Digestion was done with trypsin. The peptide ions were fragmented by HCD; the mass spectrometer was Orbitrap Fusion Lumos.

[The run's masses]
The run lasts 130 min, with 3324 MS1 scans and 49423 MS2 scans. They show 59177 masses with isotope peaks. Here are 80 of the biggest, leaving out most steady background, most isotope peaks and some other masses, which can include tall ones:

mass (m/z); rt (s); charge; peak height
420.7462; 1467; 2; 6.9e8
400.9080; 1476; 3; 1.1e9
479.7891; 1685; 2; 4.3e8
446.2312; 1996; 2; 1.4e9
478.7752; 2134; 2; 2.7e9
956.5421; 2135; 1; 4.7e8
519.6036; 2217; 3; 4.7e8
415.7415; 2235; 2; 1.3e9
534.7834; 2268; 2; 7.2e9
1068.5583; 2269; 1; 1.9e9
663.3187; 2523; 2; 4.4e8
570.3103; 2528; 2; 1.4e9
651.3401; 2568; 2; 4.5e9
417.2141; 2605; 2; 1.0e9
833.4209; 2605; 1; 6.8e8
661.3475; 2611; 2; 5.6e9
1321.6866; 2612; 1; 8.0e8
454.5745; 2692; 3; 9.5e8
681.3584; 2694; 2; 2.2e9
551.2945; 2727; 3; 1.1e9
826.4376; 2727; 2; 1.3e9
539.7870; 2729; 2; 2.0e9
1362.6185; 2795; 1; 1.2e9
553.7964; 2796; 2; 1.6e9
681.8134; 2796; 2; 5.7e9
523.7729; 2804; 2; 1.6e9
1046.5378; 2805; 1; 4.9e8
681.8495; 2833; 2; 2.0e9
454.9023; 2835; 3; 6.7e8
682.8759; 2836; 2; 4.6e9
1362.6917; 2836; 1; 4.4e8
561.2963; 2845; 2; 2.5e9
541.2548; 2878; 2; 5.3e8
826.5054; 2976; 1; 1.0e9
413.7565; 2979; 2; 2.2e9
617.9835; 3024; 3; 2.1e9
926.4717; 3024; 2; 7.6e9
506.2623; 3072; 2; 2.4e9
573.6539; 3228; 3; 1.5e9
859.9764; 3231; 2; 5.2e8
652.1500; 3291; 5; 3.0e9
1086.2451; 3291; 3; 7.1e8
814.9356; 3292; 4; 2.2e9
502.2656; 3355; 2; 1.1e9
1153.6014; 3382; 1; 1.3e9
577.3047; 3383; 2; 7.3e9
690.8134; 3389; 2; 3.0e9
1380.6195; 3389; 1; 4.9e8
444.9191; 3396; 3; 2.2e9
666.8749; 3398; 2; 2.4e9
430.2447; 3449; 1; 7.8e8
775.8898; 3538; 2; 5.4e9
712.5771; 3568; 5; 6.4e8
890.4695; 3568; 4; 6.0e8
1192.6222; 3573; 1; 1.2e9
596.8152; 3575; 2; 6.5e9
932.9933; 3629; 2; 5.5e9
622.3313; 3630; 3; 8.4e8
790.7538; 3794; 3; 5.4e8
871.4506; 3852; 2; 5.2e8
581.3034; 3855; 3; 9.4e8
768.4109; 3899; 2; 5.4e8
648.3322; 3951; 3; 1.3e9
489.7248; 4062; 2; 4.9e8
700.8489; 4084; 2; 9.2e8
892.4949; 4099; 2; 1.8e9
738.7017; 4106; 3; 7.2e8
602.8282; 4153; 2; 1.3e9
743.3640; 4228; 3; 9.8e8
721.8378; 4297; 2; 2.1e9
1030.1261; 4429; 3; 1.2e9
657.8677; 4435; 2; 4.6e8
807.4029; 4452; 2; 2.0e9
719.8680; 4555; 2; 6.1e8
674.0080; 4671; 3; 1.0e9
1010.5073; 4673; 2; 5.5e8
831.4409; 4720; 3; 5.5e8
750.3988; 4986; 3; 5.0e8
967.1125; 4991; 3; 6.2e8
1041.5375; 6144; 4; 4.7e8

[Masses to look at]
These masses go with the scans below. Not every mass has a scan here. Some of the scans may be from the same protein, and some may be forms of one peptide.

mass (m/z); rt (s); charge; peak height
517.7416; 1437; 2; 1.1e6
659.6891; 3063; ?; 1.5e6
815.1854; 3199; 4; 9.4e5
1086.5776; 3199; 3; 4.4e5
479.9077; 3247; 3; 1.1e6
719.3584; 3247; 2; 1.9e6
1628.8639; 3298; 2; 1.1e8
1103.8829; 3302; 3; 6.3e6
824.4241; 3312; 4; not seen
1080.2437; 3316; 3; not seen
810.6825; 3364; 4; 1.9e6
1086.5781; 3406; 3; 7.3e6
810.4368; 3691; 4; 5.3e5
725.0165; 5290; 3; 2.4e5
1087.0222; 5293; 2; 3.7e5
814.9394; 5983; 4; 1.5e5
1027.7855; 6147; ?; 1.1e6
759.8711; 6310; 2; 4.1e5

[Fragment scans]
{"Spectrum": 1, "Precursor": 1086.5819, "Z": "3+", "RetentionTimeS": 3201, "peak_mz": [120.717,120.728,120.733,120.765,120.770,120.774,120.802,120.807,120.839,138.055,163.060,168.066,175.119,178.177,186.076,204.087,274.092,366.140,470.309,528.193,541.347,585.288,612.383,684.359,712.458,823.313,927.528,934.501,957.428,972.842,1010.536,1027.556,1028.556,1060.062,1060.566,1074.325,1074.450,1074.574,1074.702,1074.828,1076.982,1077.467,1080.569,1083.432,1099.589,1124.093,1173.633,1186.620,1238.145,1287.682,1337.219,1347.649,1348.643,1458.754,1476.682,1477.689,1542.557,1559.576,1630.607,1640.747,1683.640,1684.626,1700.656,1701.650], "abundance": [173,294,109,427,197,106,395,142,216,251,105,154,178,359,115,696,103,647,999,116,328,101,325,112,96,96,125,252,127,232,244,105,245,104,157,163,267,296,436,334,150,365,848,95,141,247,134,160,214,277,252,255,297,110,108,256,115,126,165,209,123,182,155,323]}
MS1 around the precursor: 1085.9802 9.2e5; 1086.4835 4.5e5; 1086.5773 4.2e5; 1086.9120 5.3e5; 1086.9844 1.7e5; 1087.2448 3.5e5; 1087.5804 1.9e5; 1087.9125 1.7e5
Fragment annotation:
* 175.119 = y1
* 927.528 = y8
* 1060.062 = y20++
* 1124.093 = y22++
* 1173.633 = y23++
* 1238.145 = y24++
* 1287.682 = y25++
* 1337.219 = y26++
* 1458.754 = y28++
* 972.842 = y28+++
* 1010.536 = y29+++
* 585.288 = b5
* 684.359 = b6
* 1080.569 = prec-H2O+++
* 1060.566 = y20++ 13C
Possible identities:
1. EVIN(deam)QVVEVGAPVTHKGDESGLAPTTEVKPR (confidence 60%)
2. EVINQ(deam)VVEVGAPVTHKGDESGLAPTTEVKPR (confidence 30%)
The site of the modification is ambiguous.

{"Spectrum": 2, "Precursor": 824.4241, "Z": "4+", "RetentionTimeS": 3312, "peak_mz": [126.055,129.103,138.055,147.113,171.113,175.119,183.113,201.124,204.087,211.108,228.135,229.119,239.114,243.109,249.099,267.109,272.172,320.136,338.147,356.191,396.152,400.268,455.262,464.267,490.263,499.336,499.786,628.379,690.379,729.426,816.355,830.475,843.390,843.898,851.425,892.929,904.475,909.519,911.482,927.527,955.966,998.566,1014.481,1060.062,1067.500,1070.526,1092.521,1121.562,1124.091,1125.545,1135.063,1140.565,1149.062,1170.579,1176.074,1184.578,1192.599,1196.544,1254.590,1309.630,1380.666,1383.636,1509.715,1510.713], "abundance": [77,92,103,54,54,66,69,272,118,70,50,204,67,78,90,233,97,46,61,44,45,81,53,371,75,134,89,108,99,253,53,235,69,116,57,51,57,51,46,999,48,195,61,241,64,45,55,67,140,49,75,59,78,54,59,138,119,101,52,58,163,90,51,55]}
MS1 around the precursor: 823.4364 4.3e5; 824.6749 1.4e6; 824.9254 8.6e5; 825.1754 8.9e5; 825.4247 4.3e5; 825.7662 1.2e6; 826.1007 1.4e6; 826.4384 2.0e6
Fragment annotation:
* 175.119 = y1
* 272.172 = y2
* 400.268 = y3
* 499.336 = y4
* 628.379 = y5
* 729.426 = y6
* 830.475 = y7
* 927.527 = y8
* 464.267 = y8++
* 998.566 = y9
* 499.786 = y9++
* 911.482 = y17++
* 1060.062 = y20++
* 1124.091 = y22++
* 229.119 = b2
* 955.966 = b18++
* 1092.521 = b21++
* 1149.062 = b22++
* 1184.578 = b23++
* 909.519 = y8-H2O
* 455.262 = y8-H2O++
* 211.108 = b2-H2O
* 1176.074 = b23-NH3++
* 201.124 = a2
* 171.113 = int(GL)
* 228.135 = int(IN)
* 239.114 = int(TH)
* 243.109 = int(NQ)
* 356.191 = int(INQ)
Possible identities:
1. EVINQVVEVGAPVTHKGDESGLAPTTEVKPR plus a calcium ion in place of two protons (+37.947 Da), site not determined (confidence 90%)

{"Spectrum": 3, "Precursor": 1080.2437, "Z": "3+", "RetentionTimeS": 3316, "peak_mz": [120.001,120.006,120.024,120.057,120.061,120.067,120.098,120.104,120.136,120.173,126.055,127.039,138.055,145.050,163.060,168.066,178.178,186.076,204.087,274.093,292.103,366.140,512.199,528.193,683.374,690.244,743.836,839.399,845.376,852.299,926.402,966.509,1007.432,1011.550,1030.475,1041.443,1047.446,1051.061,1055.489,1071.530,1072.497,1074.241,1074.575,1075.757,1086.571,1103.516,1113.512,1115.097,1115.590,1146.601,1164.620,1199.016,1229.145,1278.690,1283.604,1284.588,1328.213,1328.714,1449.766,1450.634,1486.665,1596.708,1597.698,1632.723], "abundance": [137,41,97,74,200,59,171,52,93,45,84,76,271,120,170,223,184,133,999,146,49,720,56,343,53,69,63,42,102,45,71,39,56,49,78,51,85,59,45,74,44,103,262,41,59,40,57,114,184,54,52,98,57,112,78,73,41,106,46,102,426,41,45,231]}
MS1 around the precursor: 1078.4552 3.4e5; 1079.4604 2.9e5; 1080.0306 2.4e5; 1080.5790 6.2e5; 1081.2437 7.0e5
Fragment annotation: no ion series assigned
Possible identities: no reliable match

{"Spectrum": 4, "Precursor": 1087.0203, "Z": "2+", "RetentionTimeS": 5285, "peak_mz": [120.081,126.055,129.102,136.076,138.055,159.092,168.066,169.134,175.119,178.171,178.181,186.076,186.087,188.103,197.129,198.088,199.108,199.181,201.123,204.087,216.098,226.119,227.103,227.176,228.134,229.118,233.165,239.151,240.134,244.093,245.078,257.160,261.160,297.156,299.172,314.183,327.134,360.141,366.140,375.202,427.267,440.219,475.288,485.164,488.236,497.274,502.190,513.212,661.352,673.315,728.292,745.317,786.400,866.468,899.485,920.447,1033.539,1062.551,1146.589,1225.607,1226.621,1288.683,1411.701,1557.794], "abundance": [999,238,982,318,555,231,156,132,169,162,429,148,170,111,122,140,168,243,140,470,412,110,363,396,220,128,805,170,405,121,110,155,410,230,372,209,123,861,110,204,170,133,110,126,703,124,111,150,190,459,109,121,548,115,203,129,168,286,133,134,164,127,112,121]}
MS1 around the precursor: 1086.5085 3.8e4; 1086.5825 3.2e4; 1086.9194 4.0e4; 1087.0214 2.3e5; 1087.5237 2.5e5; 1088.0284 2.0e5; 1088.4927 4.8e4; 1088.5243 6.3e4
Fragment annotation:
* 360.141 = y3
* 488.236 = y4
* 673.315 = y6
* 786.400 = y7
* 899.485 = y8
* 1062.551 = y9
* 1225.607 = y10
* 1411.701 = y11
* 261.160 = b2
* 375.202 = b3
* 245.078 = y2-H2O
* 745.317 = b7-NH3
* 233.165 = a2
* 299.172 = int(LGQ)
* 314.183 = int(GQK)
* 427.267 = int(LGQK)
* 440.219 = int(YYI)
* 513.212 = int(WYY)
* 120.081 = imm. F
* 136.076 = imm. Y
* 159.092 = imm. W
* 1226.621 = y10 13C
Possible identities:
1. FLNTNGDWYYILGQKPED (confidence 99%)

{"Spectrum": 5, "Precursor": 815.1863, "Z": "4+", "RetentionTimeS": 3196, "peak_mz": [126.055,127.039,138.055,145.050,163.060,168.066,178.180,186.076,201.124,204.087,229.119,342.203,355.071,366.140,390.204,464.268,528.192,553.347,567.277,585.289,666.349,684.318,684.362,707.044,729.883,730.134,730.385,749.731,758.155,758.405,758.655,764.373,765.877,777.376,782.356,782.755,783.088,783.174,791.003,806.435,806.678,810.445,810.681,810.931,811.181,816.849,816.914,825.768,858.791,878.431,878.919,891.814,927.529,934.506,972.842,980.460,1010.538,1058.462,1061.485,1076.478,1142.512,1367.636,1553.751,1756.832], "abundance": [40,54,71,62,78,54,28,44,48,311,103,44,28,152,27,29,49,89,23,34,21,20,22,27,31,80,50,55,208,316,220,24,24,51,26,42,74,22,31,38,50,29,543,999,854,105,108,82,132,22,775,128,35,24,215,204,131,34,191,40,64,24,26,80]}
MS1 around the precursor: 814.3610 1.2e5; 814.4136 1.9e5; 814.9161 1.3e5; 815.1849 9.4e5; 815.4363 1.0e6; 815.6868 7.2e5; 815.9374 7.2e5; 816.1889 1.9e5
Compared with scan 2, this peptide measures about 36.95 Da lighter. The peaks in common include that scan's b2, y8 and y8++.
Fragment annotation:
* 927.529 = y8
* 464.268 = y8++
* 707.044 = y20+++
* 749.731 = y22+++
* 782.755 = y23+++
* 825.768 = y24+++
* 858.791 = y25+++
* 891.814 = y26+++
* 934.506 = y27+++
* 972.842 = y28+++
* 729.883 = y28++++
* 1010.538 = y29+++
* 758.155 = y29++++
* 229.119 = b2
* 342.203 = b3
* 585.289 = b5
* 684.362 = b6
* 567.277 = b5-H2O
* 666.349 = b6-H2O
* 201.124 = a2
* 810.681 = prec-H2O++++
* 810.931 = prec-NH3++++
* 730.134 = y28++++ 13C
* 730.385 = y28++++ 13C2
* 758.405 = y29++++ 13C
* 758.655 = y29++++ 13C2
* 783.088 = y23+++ 13C
* 811.181 = prec-NH3++++ 13C
Possible identities:
1. EVIN(deam)QVVEVGAPVTHKGDESGLAPTTEVKPR (confidence 55%)
2. EVINQ(deam)VVEVGAPVTHKGDESGLAPTTEVKPR (confidence 35%)
3. none of these (confidence 10%)
The site of the modification is ambiguous.

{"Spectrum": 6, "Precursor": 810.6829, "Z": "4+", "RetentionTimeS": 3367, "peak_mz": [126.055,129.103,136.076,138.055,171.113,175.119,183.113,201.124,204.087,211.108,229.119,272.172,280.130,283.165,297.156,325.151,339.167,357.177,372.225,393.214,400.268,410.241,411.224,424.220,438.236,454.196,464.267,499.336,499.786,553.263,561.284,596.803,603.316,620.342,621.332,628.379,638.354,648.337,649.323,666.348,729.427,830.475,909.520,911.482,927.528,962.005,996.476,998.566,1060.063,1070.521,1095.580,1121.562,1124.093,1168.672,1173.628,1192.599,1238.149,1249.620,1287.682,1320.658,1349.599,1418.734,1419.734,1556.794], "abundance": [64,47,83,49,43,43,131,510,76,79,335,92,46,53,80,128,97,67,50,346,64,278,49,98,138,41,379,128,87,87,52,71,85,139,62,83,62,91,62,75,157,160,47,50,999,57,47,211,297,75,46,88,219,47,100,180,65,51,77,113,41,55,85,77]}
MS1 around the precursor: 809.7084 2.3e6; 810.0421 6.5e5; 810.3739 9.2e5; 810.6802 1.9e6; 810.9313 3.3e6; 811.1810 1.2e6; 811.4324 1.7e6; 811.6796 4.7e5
Relative to scan 2, this peptide measures about 54.96 Da lighter. Shared peaks include scan 2's y7, y8, y8++, y9, y9++, y17++, y20++ and y22++.
Fragment annotation:
* 175.119 = y1
* 272.172 = y2
* 400.268 = y3
* 499.336 = y4
* 628.379 = y5
* 729.427 = y6
* 830.475 = y7
* 927.528 = y8
* 464.267 = y8++
* 998.566 = y9
* 499.786 = y9++
* 1168.672 = y11
* 1556.794 = y15
* 911.482 = y17++
* 962.005 = y18++
* 1060.063 = y20++
* 1095.580 = y21++
* 1124.093 = y22++
* 1173.628 = y23++
* 1238.149 = y24++
* 1287.682 = y25++
* 229.119 = b2
* 666.348 = b6
* 909.520 = y8-H2O
* 211.108 = b2-H2O
* 438.236 = b4-H2O
* 648.337 = b6-H2O
* 649.323 = b6-NH3
* 201.124 = a2
* 638.354 = a6
* 171.113 = int(GL)
* 325.151 = int(NQ(-nh3)V)
* 339.167 = int(INQ(-nh3))
* 357.177 = int(EVGA)
* 424.220 = int(NQ(-nh3)VV)
Possible identities:
1. EVINQ(-nh3)VVEVGAPVTHKGDESGLAPTTEVKPR (confidence 65%)
2. EVIN(-nh3)QVVEVGAPVTHKGDESGLAPTTEVKPR (confidence 5%)
3. none of these (confidence 30%)
The site of the modification is ambiguous.

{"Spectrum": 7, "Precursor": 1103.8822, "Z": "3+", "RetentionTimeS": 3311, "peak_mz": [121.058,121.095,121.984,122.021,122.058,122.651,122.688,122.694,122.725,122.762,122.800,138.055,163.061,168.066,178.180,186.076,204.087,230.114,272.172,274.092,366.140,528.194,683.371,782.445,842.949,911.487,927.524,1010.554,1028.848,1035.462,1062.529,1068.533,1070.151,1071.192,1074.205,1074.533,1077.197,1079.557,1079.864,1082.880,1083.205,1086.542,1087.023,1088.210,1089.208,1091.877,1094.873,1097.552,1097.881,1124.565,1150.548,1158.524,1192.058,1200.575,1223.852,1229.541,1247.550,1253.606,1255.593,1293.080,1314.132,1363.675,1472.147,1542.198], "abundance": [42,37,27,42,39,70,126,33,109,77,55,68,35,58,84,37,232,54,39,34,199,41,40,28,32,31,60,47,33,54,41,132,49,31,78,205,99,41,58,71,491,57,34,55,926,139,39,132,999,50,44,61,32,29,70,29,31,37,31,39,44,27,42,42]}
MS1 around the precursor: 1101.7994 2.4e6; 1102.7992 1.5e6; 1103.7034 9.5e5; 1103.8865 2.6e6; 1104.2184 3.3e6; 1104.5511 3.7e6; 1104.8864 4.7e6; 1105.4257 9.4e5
Fragment annotation:
* 272.172 = y2
* 927.524 = y8
* 1150.548 = y22++
* 1314.132 = y25++
* 1363.675 = y26++
* 683.371 = b6
* 782.445 = b7
* 911.487 = b8
* 1010.554 = b9
* 1192.058 = b23++
* 1255.593 = y24-H2O++
* 1097.881 = prec-H2O+++
Possible identities:
1. EVINQVVEVGAPVTHKGDESGLAPTTEVKPR + an iron(III) ion in place of three protons (+52.911 Da) (site open) (confidence 40%)
2. none of these (confidence 60%)

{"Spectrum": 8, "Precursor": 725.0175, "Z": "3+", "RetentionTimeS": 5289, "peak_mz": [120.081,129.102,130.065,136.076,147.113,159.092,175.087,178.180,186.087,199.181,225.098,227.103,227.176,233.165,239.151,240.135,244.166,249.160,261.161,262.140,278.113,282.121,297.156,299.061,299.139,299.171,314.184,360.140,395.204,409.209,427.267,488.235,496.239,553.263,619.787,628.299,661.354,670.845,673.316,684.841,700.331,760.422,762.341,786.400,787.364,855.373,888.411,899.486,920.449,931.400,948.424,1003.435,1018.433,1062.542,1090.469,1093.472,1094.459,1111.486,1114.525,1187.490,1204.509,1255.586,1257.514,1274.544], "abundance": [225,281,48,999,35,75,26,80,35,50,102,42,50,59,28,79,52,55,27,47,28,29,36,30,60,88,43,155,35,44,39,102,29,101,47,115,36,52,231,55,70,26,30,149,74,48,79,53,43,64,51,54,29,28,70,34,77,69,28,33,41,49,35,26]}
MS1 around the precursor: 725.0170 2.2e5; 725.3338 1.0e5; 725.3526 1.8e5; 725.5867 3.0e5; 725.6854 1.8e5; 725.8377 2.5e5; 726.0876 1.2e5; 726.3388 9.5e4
The same neutral mass as scan 4, in a different charge state and at about the same time. Shared peaks include scan 4's b2, y3, y4, y6, y7, y8 and y9.
Fragment annotation:
* 360.140 = y3
* 488.235 = y4
* 673.316 = y6
* 786.400 = y7
* 899.486 = y8
* 1062.542 = y9
* 261.161 = b2
* 762.341 = b7
* 948.424 = b8
* 1111.486 = b9
* 1274.544 = b10
* 931.400 = b8-NH3
* 1093.472 = b9-H2O
* 1094.459 = b9-NH3
* 1257.514 = b10-NH3
* 233.165 = a2
* 186.087 = int(GQ)
* 199.181 = int(IL-CO)
* 227.103 = int(PE)
* 227.176 = int(IL)
* 299.171 = int(LGQ)
* 314.184 = int(GQK)
* 427.267 = int(LGQK)
* 120.081 = imm. F
* 136.076 = imm. Y
* 159.092 = imm. W
Possible identities:
1. FLNTNGDWYYILGQKPED (confidence 99%)

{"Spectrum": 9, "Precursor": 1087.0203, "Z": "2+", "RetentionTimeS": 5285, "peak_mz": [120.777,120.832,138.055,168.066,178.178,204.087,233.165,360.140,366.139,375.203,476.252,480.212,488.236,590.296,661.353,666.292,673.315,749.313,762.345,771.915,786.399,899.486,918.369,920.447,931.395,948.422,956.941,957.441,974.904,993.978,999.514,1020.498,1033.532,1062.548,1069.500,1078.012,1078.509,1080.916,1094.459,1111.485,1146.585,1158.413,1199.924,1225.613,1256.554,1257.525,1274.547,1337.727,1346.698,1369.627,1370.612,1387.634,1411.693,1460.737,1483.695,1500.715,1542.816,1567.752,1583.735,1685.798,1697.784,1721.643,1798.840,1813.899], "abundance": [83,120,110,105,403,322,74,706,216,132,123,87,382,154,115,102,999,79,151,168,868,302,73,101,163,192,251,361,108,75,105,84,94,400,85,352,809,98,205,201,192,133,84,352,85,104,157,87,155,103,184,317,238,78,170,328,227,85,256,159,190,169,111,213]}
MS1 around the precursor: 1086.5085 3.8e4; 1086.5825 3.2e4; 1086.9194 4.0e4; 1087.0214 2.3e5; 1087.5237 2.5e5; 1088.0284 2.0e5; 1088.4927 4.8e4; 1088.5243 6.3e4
Same precursor as scan 4 and at about the same time. Shared peaks include scan 4's y3, y4, y6, y7, y8, y9, y10 and y11.
Fragment annotation:
* 360.140 = y3
* 488.236 = y4
* 673.315 = y6
* 786.399 = y7
* 899.486 = y8
* 1062.548 = y9
* 1225.613 = y10
* 1411.693 = y11
* 1583.735 = y13
* 1697.784 = y14
* 1798.840 = y15
* 956.941 = y16++
* 375.203 = b3
* 476.252 = b4
* 590.296 = b5
* 762.345 = b7
* 948.422 = b8
* 1111.485 = b9
* 1274.547 = b10
* 1387.634 = b11
* 1500.715 = b12
* 1685.798 = b14
* 1813.899 = b15
* 1020.498 = b17++
* 931.395 = b8-NH3
* 1094.459 = b9-NH3
* 1257.525 = b10-NH3
* 1369.627 = b11-H2O
* 1370.612 = b11-NH3
* 1483.695 = b12-NH3
* 233.165 = a2
* 1078.012 = prec-H2O++
* 1078.509 = prec-NH3++
* 957.441 = y16++ 13C
Possible identities:
1. FLNTNGDWYYILGQKPED (confidence 99%)

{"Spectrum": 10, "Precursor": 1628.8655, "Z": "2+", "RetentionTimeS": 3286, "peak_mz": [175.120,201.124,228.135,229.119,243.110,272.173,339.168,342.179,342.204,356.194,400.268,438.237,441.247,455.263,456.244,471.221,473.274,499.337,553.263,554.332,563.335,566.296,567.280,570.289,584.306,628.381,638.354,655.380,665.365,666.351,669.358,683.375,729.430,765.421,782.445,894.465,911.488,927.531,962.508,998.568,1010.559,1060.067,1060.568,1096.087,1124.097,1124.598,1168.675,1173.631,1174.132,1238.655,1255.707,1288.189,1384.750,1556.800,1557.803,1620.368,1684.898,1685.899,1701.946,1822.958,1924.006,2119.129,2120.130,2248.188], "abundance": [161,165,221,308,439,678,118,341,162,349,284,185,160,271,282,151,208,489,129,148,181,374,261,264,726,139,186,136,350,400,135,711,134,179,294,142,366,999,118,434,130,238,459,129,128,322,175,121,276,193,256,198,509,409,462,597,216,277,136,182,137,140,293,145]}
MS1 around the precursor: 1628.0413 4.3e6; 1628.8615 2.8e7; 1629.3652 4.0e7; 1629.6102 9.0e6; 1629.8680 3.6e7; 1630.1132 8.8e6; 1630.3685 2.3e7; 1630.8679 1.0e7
Compared with scan 2, the neutral mass is about 37.95 Da lighter. Recurring here: that scan's y3, y4, y5, y6, y8, y9, y20++ and y22++.
Fragment annotation:
* 175.120 = y1
* 272.173 = y2
* 400.268 = y3
* 499.337 = y4
* 628.381 = y5
* 729.430 = y6
* 927.531 = y8
* 998.568 = y9
* 1168.675 = y11
* 1255.707 = y12
* 1384.750 = y13
* 1556.800 = y15
* 1684.898 = y16
* 2119.129 = y20
* 1060.067 = y20++
* 1124.097 = y22++
* 1173.631 = y23++
* 229.119 = b2
* 342.204 = b3
* 456.244 = b4
* 584.306 = b5
* 683.375 = b6
* 782.445 = b7
* 911.488 = b8
* 1010.559 = b9
* 438.237 = b4-H2O
* 566.296 = b5-H2O
* 567.280 = b5-NH3
* 665.365 = b6-H2O
* 666.351 = b6-NH3
* 765.421 = b7-NH3
* 894.465 = b8-NH3
* 201.124 = a2
* 655.380 = a6
* 1620.368 = prec-NH3++
* 228.135 = int(IN)
* 243.110 = int(NQ)
* 342.179 = int(NQV)
* 356.194 = int(INQ)
* 441.247 = int(NQVV)
* 455.263 = int(VINQ)
* 563.335 = int(PVTHK)
* 1060.568 = y20++ 13C
* 1124.598 = y22++ 13C
* 1174.132 = y23++ 13C
* 1557.803 = y15 13C
* 1685.899 = y16 13C
* 2120.130 = y20 13C
Possible identities:
1. EVINQVVEVGAPVTHKGDESGLAPTTEVKPR (confidence 99%)

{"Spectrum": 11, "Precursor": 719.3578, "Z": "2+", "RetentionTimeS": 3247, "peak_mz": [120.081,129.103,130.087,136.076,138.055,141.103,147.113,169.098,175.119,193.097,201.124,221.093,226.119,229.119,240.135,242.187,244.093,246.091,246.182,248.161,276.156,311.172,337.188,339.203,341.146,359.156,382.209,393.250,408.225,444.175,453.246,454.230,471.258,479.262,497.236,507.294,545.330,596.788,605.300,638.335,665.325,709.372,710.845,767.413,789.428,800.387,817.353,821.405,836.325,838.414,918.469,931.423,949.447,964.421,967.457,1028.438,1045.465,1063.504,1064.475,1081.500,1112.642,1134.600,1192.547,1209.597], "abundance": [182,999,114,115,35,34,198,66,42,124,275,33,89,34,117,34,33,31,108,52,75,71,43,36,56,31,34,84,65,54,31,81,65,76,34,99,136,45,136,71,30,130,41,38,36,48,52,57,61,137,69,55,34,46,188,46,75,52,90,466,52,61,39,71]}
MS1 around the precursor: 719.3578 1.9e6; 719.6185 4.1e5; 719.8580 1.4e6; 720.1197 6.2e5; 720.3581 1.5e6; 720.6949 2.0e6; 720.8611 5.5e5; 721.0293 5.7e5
Fragment annotation:
* 147.113 = y1
* 246.182 = y2
* 393.250 = y3
* 507.294 = y4
* 638.335 = y5
* 709.372 = y6
* 838.414 = y7
* 967.457 = y8
* 1081.500 = y9
* 1209.597 = y10
* 605.300 = y10++
* 229.119 = b2
* 471.258 = b4
* 800.387 = b7
* 931.423 = b8
* 1045.465 = b9
* 129.103 = y1-H2O
* 130.087 = y1-NH3
* 949.447 = y8-H2O
* 1064.475 = y9-NH3
* 596.788 = y10-NH3++
* 339.203 = b3-H2O
* 453.246 = b4-H2O
* 454.230 = b4-NH3
* 1028.438 = b9-NH3
* 201.124 = a2
* 710.845 = prec-NH3++
* 242.187 = int(LK)
* 244.093 = int(NE)
* 246.091 = int(MN)
* 444.175 = int(NEEA)
* 120.081 = imm. F
Possible identities:
1. DLKNEEAMNFVK (confidence 99%)

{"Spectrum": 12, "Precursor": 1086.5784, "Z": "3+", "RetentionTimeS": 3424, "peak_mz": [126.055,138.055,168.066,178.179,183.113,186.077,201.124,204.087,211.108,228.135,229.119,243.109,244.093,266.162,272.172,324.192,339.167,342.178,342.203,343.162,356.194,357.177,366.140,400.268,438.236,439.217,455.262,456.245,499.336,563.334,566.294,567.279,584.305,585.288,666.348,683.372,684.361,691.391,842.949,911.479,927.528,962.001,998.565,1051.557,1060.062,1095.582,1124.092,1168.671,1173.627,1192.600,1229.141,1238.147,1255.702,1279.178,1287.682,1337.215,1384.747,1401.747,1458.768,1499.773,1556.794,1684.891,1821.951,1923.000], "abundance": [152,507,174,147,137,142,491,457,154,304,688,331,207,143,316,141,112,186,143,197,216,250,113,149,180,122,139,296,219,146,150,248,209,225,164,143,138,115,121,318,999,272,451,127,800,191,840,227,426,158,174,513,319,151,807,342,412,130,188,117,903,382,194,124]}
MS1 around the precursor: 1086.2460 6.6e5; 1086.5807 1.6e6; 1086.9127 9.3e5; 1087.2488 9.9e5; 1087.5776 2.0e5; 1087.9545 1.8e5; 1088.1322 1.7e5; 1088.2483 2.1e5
Relative to scan 10, this peptide measures about 1.00 Da heavier. The peaks in common include that scan's y11, y12, y13, y15, y16, y20++, y22++ and y23++. Moved by the same mass: that scan's b6 to 684.361.
Fragment annotation:
* 272.172 = y2
* 400.268 = y3
* 499.336 = y4
* 927.528 = y8
* 998.565 = y9
* 1168.671 = y11
* 1255.702 = y12
* 1384.747 = y13
* 1499.773 = y14
* 1556.794 = y15
* 1684.891 = y16
* 842.949 = y16++
* 1821.951 = y17
* 911.479 = y17++
* 1923.000 = y18
* 962.001 = y18++
* 1060.062 = y20++
* 1095.582 = y21++
* 1124.092 = y22++
* 1173.627 = y23++
* 1238.147 = y24++
* 1287.682 = y25++
* 1337.215 = y26++
* 1401.747 = y27++
* 1458.768 = y28++
* 229.119 = b2
* 342.203 = b3
* 456.245 = b4
* 585.288 = b5
* 684.361 = b6
* 455.262 = y8-H2O++
* 1051.557 = y20-NH3++
* 1229.141 = y24-H2O++
* 1279.178 = y25-NH3++
* 211.108 = b2-H2O
* 324.192 = b3-H2O
* 438.236 = b4-H2O
* 439.217 = b4-NH3
* 567.279 = b5-H2O
* 666.348 = b6-H2O
* 201.124 = a2
* 228.135 = int(IN)
* 244.093 = int(NQ(deam))
* 266.162 = int(HK)
* 343.162 = int(NQ(deam)V)
* 357.177 = int(INQ(deam))
* 563.334 = int(PVTHK)
Possible identities:
1. EVINQ(deam)VVEVGAPVTHKGDESGLAPTTEVKPR (confidence 65%)
2. EVINQVVEVGAPVTHKGDESGLAPTTEVKPR at M+1 (confidence 30%)
Deamidation and a 13C precursor both add about 1 Da.

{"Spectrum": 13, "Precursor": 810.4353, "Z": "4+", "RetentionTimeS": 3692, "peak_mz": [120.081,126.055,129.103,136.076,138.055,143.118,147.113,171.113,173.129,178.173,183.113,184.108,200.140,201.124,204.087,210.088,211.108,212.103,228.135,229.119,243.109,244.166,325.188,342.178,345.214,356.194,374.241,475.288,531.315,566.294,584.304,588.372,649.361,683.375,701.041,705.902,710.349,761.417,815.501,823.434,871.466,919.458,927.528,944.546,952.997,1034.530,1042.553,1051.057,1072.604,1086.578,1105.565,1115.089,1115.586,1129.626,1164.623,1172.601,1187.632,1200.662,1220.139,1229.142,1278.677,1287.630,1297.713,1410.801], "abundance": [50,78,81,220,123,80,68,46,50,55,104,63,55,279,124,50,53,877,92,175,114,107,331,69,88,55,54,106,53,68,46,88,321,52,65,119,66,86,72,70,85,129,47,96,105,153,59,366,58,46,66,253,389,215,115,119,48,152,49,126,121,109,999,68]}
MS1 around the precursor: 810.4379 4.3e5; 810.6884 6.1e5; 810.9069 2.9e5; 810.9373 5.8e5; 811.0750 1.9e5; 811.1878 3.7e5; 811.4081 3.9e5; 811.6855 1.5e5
Fragment annotation:
* 927.528 = y8
* 952.997 = y18++
* 1051.057 = y20++
* 701.041 = y20+++
* 1086.578 = y21++
* 1115.089 = y22++
* 1164.623 = y23++
* 1229.142 = y24++
* 1278.677 = y25++
* 229.119 = b2
* 584.304 = b5
* 683.375 = b6
* 1042.553 = y20-NH3++
* 1220.139 = y24-H2O++
* 211.108 = b2-H2O
* 566.294 = b5-H2O
* 201.124 = a2
* 228.135 = int(VGA)
* 325.188 = int(VGAP)
* 342.178 = int(NQV)
* 356.194 = int(INQ)
* 1115.586 = y22++ 13C
Possible identities:
1. EVINQVVEVGAPVTHKGD(-h2o)ESGLAPTTEVKPR (confidence 20%)
2. EVINQVVEVGAPVT(-h2o)HKGDESGLAPTTEVKPR (confidence 5%)
3. EVINQVVEVGAPVTHKGDES(-h2o)GLAPTTEVKPR (confidence 5%)
4. none of these (confidence 70%)
The site of the modification is ambiguous.

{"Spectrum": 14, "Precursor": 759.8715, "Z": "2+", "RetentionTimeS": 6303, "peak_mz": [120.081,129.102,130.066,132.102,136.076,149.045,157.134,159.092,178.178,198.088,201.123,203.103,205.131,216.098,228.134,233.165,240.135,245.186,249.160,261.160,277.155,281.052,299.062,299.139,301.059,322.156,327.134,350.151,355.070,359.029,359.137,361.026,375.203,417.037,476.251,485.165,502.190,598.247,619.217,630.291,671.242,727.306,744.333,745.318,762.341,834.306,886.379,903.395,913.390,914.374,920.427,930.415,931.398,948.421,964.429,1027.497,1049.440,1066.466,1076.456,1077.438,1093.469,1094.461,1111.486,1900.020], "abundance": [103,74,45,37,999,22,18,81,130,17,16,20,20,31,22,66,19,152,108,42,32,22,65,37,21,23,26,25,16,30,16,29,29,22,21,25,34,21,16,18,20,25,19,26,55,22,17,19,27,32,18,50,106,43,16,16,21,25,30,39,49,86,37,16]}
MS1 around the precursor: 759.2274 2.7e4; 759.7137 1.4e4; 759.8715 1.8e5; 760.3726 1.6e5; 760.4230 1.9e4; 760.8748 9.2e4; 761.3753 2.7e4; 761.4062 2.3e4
Compared with scan 4, this peptide measures about 654.30 Da lighter. The peaks in common include scan 4's b2 and b3. Shifted by that mass: that scan's y7 to 132.102 (y1 here), y8 to 245.186 (y2 here).
Fragment annotation:
* 132.102 = y1
* 245.186 = y2
* 261.160 = b2
* 375.203 = b3
* 476.251 = b4
* 762.341 = b7
* 948.421 = b8
* 1111.486 = b9
* 630.291 = b6-NH3
* 744.333 = b7-H2O
* 745.318 = b7-NH3
* 930.415 = b8-H2O
* 931.398 = b8-NH3
* 1093.469 = b9-H2O
* 1094.461 = b9-NH3
* 233.165 = a2
* 920.427 = a8
* 198.088 = int(NT-H2O)
* 216.098 = int(NT)
* 228.134 = int(LN)
* 249.160 = int(YI-CO)
* 277.155 = int(YI)
* 299.139 = int(YY-CO)
* 322.156 = int(WY-CO)
* 327.134 = int(YY)
* 350.151 = int(WY)
* 359.137 = int(GDW)
* 120.081 = imm. F
* 136.076 = imm. Y
* 159.092 = imm. W
Possible identities:
1. FLNTNGDWYYIL (confidence 99%)

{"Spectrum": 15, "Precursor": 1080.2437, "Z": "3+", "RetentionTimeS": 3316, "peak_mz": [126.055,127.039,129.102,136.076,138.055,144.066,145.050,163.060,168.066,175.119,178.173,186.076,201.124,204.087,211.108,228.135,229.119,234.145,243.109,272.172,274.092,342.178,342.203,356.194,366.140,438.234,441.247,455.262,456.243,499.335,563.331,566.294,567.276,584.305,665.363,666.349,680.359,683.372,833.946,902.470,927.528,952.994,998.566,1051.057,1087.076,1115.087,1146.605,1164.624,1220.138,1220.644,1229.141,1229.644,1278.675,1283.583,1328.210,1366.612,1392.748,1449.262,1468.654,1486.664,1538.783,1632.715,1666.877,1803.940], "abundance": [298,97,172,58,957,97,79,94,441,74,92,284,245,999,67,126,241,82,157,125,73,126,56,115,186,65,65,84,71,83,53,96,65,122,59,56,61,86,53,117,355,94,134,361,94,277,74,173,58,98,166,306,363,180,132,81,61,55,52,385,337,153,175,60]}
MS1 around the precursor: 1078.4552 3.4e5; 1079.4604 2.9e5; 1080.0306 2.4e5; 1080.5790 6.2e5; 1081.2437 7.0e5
Relative to scan 10, the neutral mass is about 18.01 Da lighter. Recurring here: that scan's b4, b5, b6, y1, y2, y4, y8 and y9. Shifted by that mass, divided by the ion's charge: scan 10's y15 to 1538.783, y16 to 1666.877, y20++ to 1051.057, y22++ to 1115.087, y23++ to 1164.624.
Fragment annotation:
* 175.119 = y1
* 272.172 = y2
* 499.335 = y4
* 927.528 = y8
* 998.566 = y9
* 1538.783 = y15
* 1666.877 = y16
* 833.946 = y16++
* 1803.940 = y17
* 902.470 = y17++
* 952.994 = y18++
* 1051.057 = y20++
* 1115.087 = y22++
* 1164.624 = y23++
* 1229.141 = y24++
* 1278.675 = y25++
* 1328.210 = y26++
* 1449.262 = y28++
* 229.119 = b2
* 342.203 = b3
* 456.243 = b4
* 584.305 = b5
* 683.372 = b6
* 455.262 = y8-H2O++
* 1220.138 = y24-H2O++
* 211.108 = b2-H2O
* 438.234 = b4-H2O
* 566.294 = b5-H2O
* 567.276 = b5-NH3
* 665.363 = b6-H2O
* 666.349 = b6-NH3
* 201.124 = a2
* 228.135 = int(IN)
* 243.109 = int(NQ)
* 342.178 = int(NQV)
* 356.194 = int(INQ)
* 441.247 = int(NQVV)
* 563.331 = int(PVTHK)
* 1220.644 = y24-H2O++ 13C
* 1229.644 = y24++ 13C
Possible identities:
1. EVINQVVEVGAPVTHKGD(-h2o)ESGLAPTTEVKPR (confidence 55%)
2. EVINQVVEVGAPVTHKGDES(-h2o)GLAPTTEVKPR (confidence 20%)
3. EVINQVVEVGAPVTHKGDE(-h2o)SGLAPTTEVKPR (confidence 10%)
4. none of these (confidence 15%)
The site of the modification is ambiguous.

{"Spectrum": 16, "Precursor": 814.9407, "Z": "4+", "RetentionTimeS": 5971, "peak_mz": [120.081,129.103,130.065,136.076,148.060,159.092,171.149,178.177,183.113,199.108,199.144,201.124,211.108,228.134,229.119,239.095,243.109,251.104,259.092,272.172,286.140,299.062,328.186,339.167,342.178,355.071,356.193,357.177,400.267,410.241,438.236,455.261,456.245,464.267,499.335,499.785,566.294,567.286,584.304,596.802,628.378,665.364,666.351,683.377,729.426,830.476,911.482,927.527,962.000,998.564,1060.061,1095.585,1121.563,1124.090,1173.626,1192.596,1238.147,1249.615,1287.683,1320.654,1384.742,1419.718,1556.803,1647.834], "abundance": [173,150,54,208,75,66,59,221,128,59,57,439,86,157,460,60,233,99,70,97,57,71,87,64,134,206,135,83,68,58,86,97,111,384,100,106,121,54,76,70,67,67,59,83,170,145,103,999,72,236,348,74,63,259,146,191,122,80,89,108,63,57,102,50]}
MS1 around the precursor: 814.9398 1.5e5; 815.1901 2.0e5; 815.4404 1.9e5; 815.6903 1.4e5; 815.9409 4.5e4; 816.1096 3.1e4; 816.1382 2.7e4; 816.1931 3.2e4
Same neutral mass as scan 10, at another charge, but 45 min later. Shared peaks include scan 10's y6, y8, y9, y13, y15, y20++, y22++ and y23++.
Fragment annotation:
* 272.172 = y2
* 400.267 = y3
* 499.335 = y4
* 628.378 = y5
* 729.426 = y6
* 830.476 = y7
* 927.527 = y8
* 464.267 = y8++
* 998.564 = y9
* 499.785 = y9++
* 1384.742 = y13
* 1556.803 = y15
* 962.000 = y18++
* 1060.061 = y20++
* 1095.585 = y21++
* 1124.090 = y22++
* 1173.626 = y23++
* 1238.147 = y24++
* 1287.683 = y25++
* 229.119 = b2
* 456.245 = b4
* 584.304 = b5
* 683.377 = b6
* 911.482 = b8
* 455.261 = y8-H2O++
* 211.108 = b2-H2O
* 438.236 = b4-H2O
* 566.294 = b5-H2O
* 665.364 = b6-H2O
* 666.351 = b6-NH3
* 201.124 = a2
* 171.149 = int(VV-CO)
* 199.108 = int(PT)
* 199.144 = int(VV)
* 228.134 = int(IN)
* 243.109 = int(NQ)
* 286.140 = int(EVG)
* 328.186 = int(VVE)
* 342.178 = int(NQV)
* 356.193 = int(INQ)
* 357.177 = int(EVGA)
Possible identities:
1. EVINQVVEVGAPVTHKGDESGLAPTTEVKPR (confidence 99%)

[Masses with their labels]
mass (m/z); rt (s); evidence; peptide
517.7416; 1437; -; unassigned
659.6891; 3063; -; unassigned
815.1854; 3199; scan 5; EVIN(deam)QVVEVGAPVTHKGDESGLAPTTEVKPR (site uncertain)
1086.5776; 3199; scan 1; EVIN(deam)QVVEVGAPVTHKGDESGLAPTTEVKPR (site uncertain)
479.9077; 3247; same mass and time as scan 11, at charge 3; DLKNEEAMNFVK
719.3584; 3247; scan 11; DLKNEEAMNFVK
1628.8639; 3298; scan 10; EVINQVVEVGAPVTHKGDESGLAPTTEVKPR
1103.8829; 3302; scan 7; EVINQVVEVGAPVTHKGDESGLAPTTEVKPR + an iron(III) ion in place of three protons (+52.911 Da) (site open) (only a guess)
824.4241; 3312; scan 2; EVINQVVEVGAPVTHKGDESGLAPTTEVKPR with a calcium ion in place of two protons (+37.947 Da); the site is not settled
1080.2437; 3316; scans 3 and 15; EVINQVVEVGAPVTHKGD(-h2o)ESGLAPTTEVKPR (site uncertain)
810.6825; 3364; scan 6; EVINQ(-nh3)VVEVGAPVTHKGDESGLAPTTEVKPR (uncertain)
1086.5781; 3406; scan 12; EVINQ(deam)VVEVGAPVTHKGDESGLAPTTEVKPR (uncertain)
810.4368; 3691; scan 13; EVINQVVEVGAPVTHKGD(-h2o)ESGLAPTTEVKPR (only a guess)
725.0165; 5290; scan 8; FLNTNGDWYYILGQKPED
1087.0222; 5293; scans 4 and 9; FLNTNGDWYYILGQKPED
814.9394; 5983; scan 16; EVINQVVEVGAPVTHKGDESGLAPTTEVKPR
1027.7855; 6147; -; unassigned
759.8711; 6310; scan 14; FLNTNGDWYYIL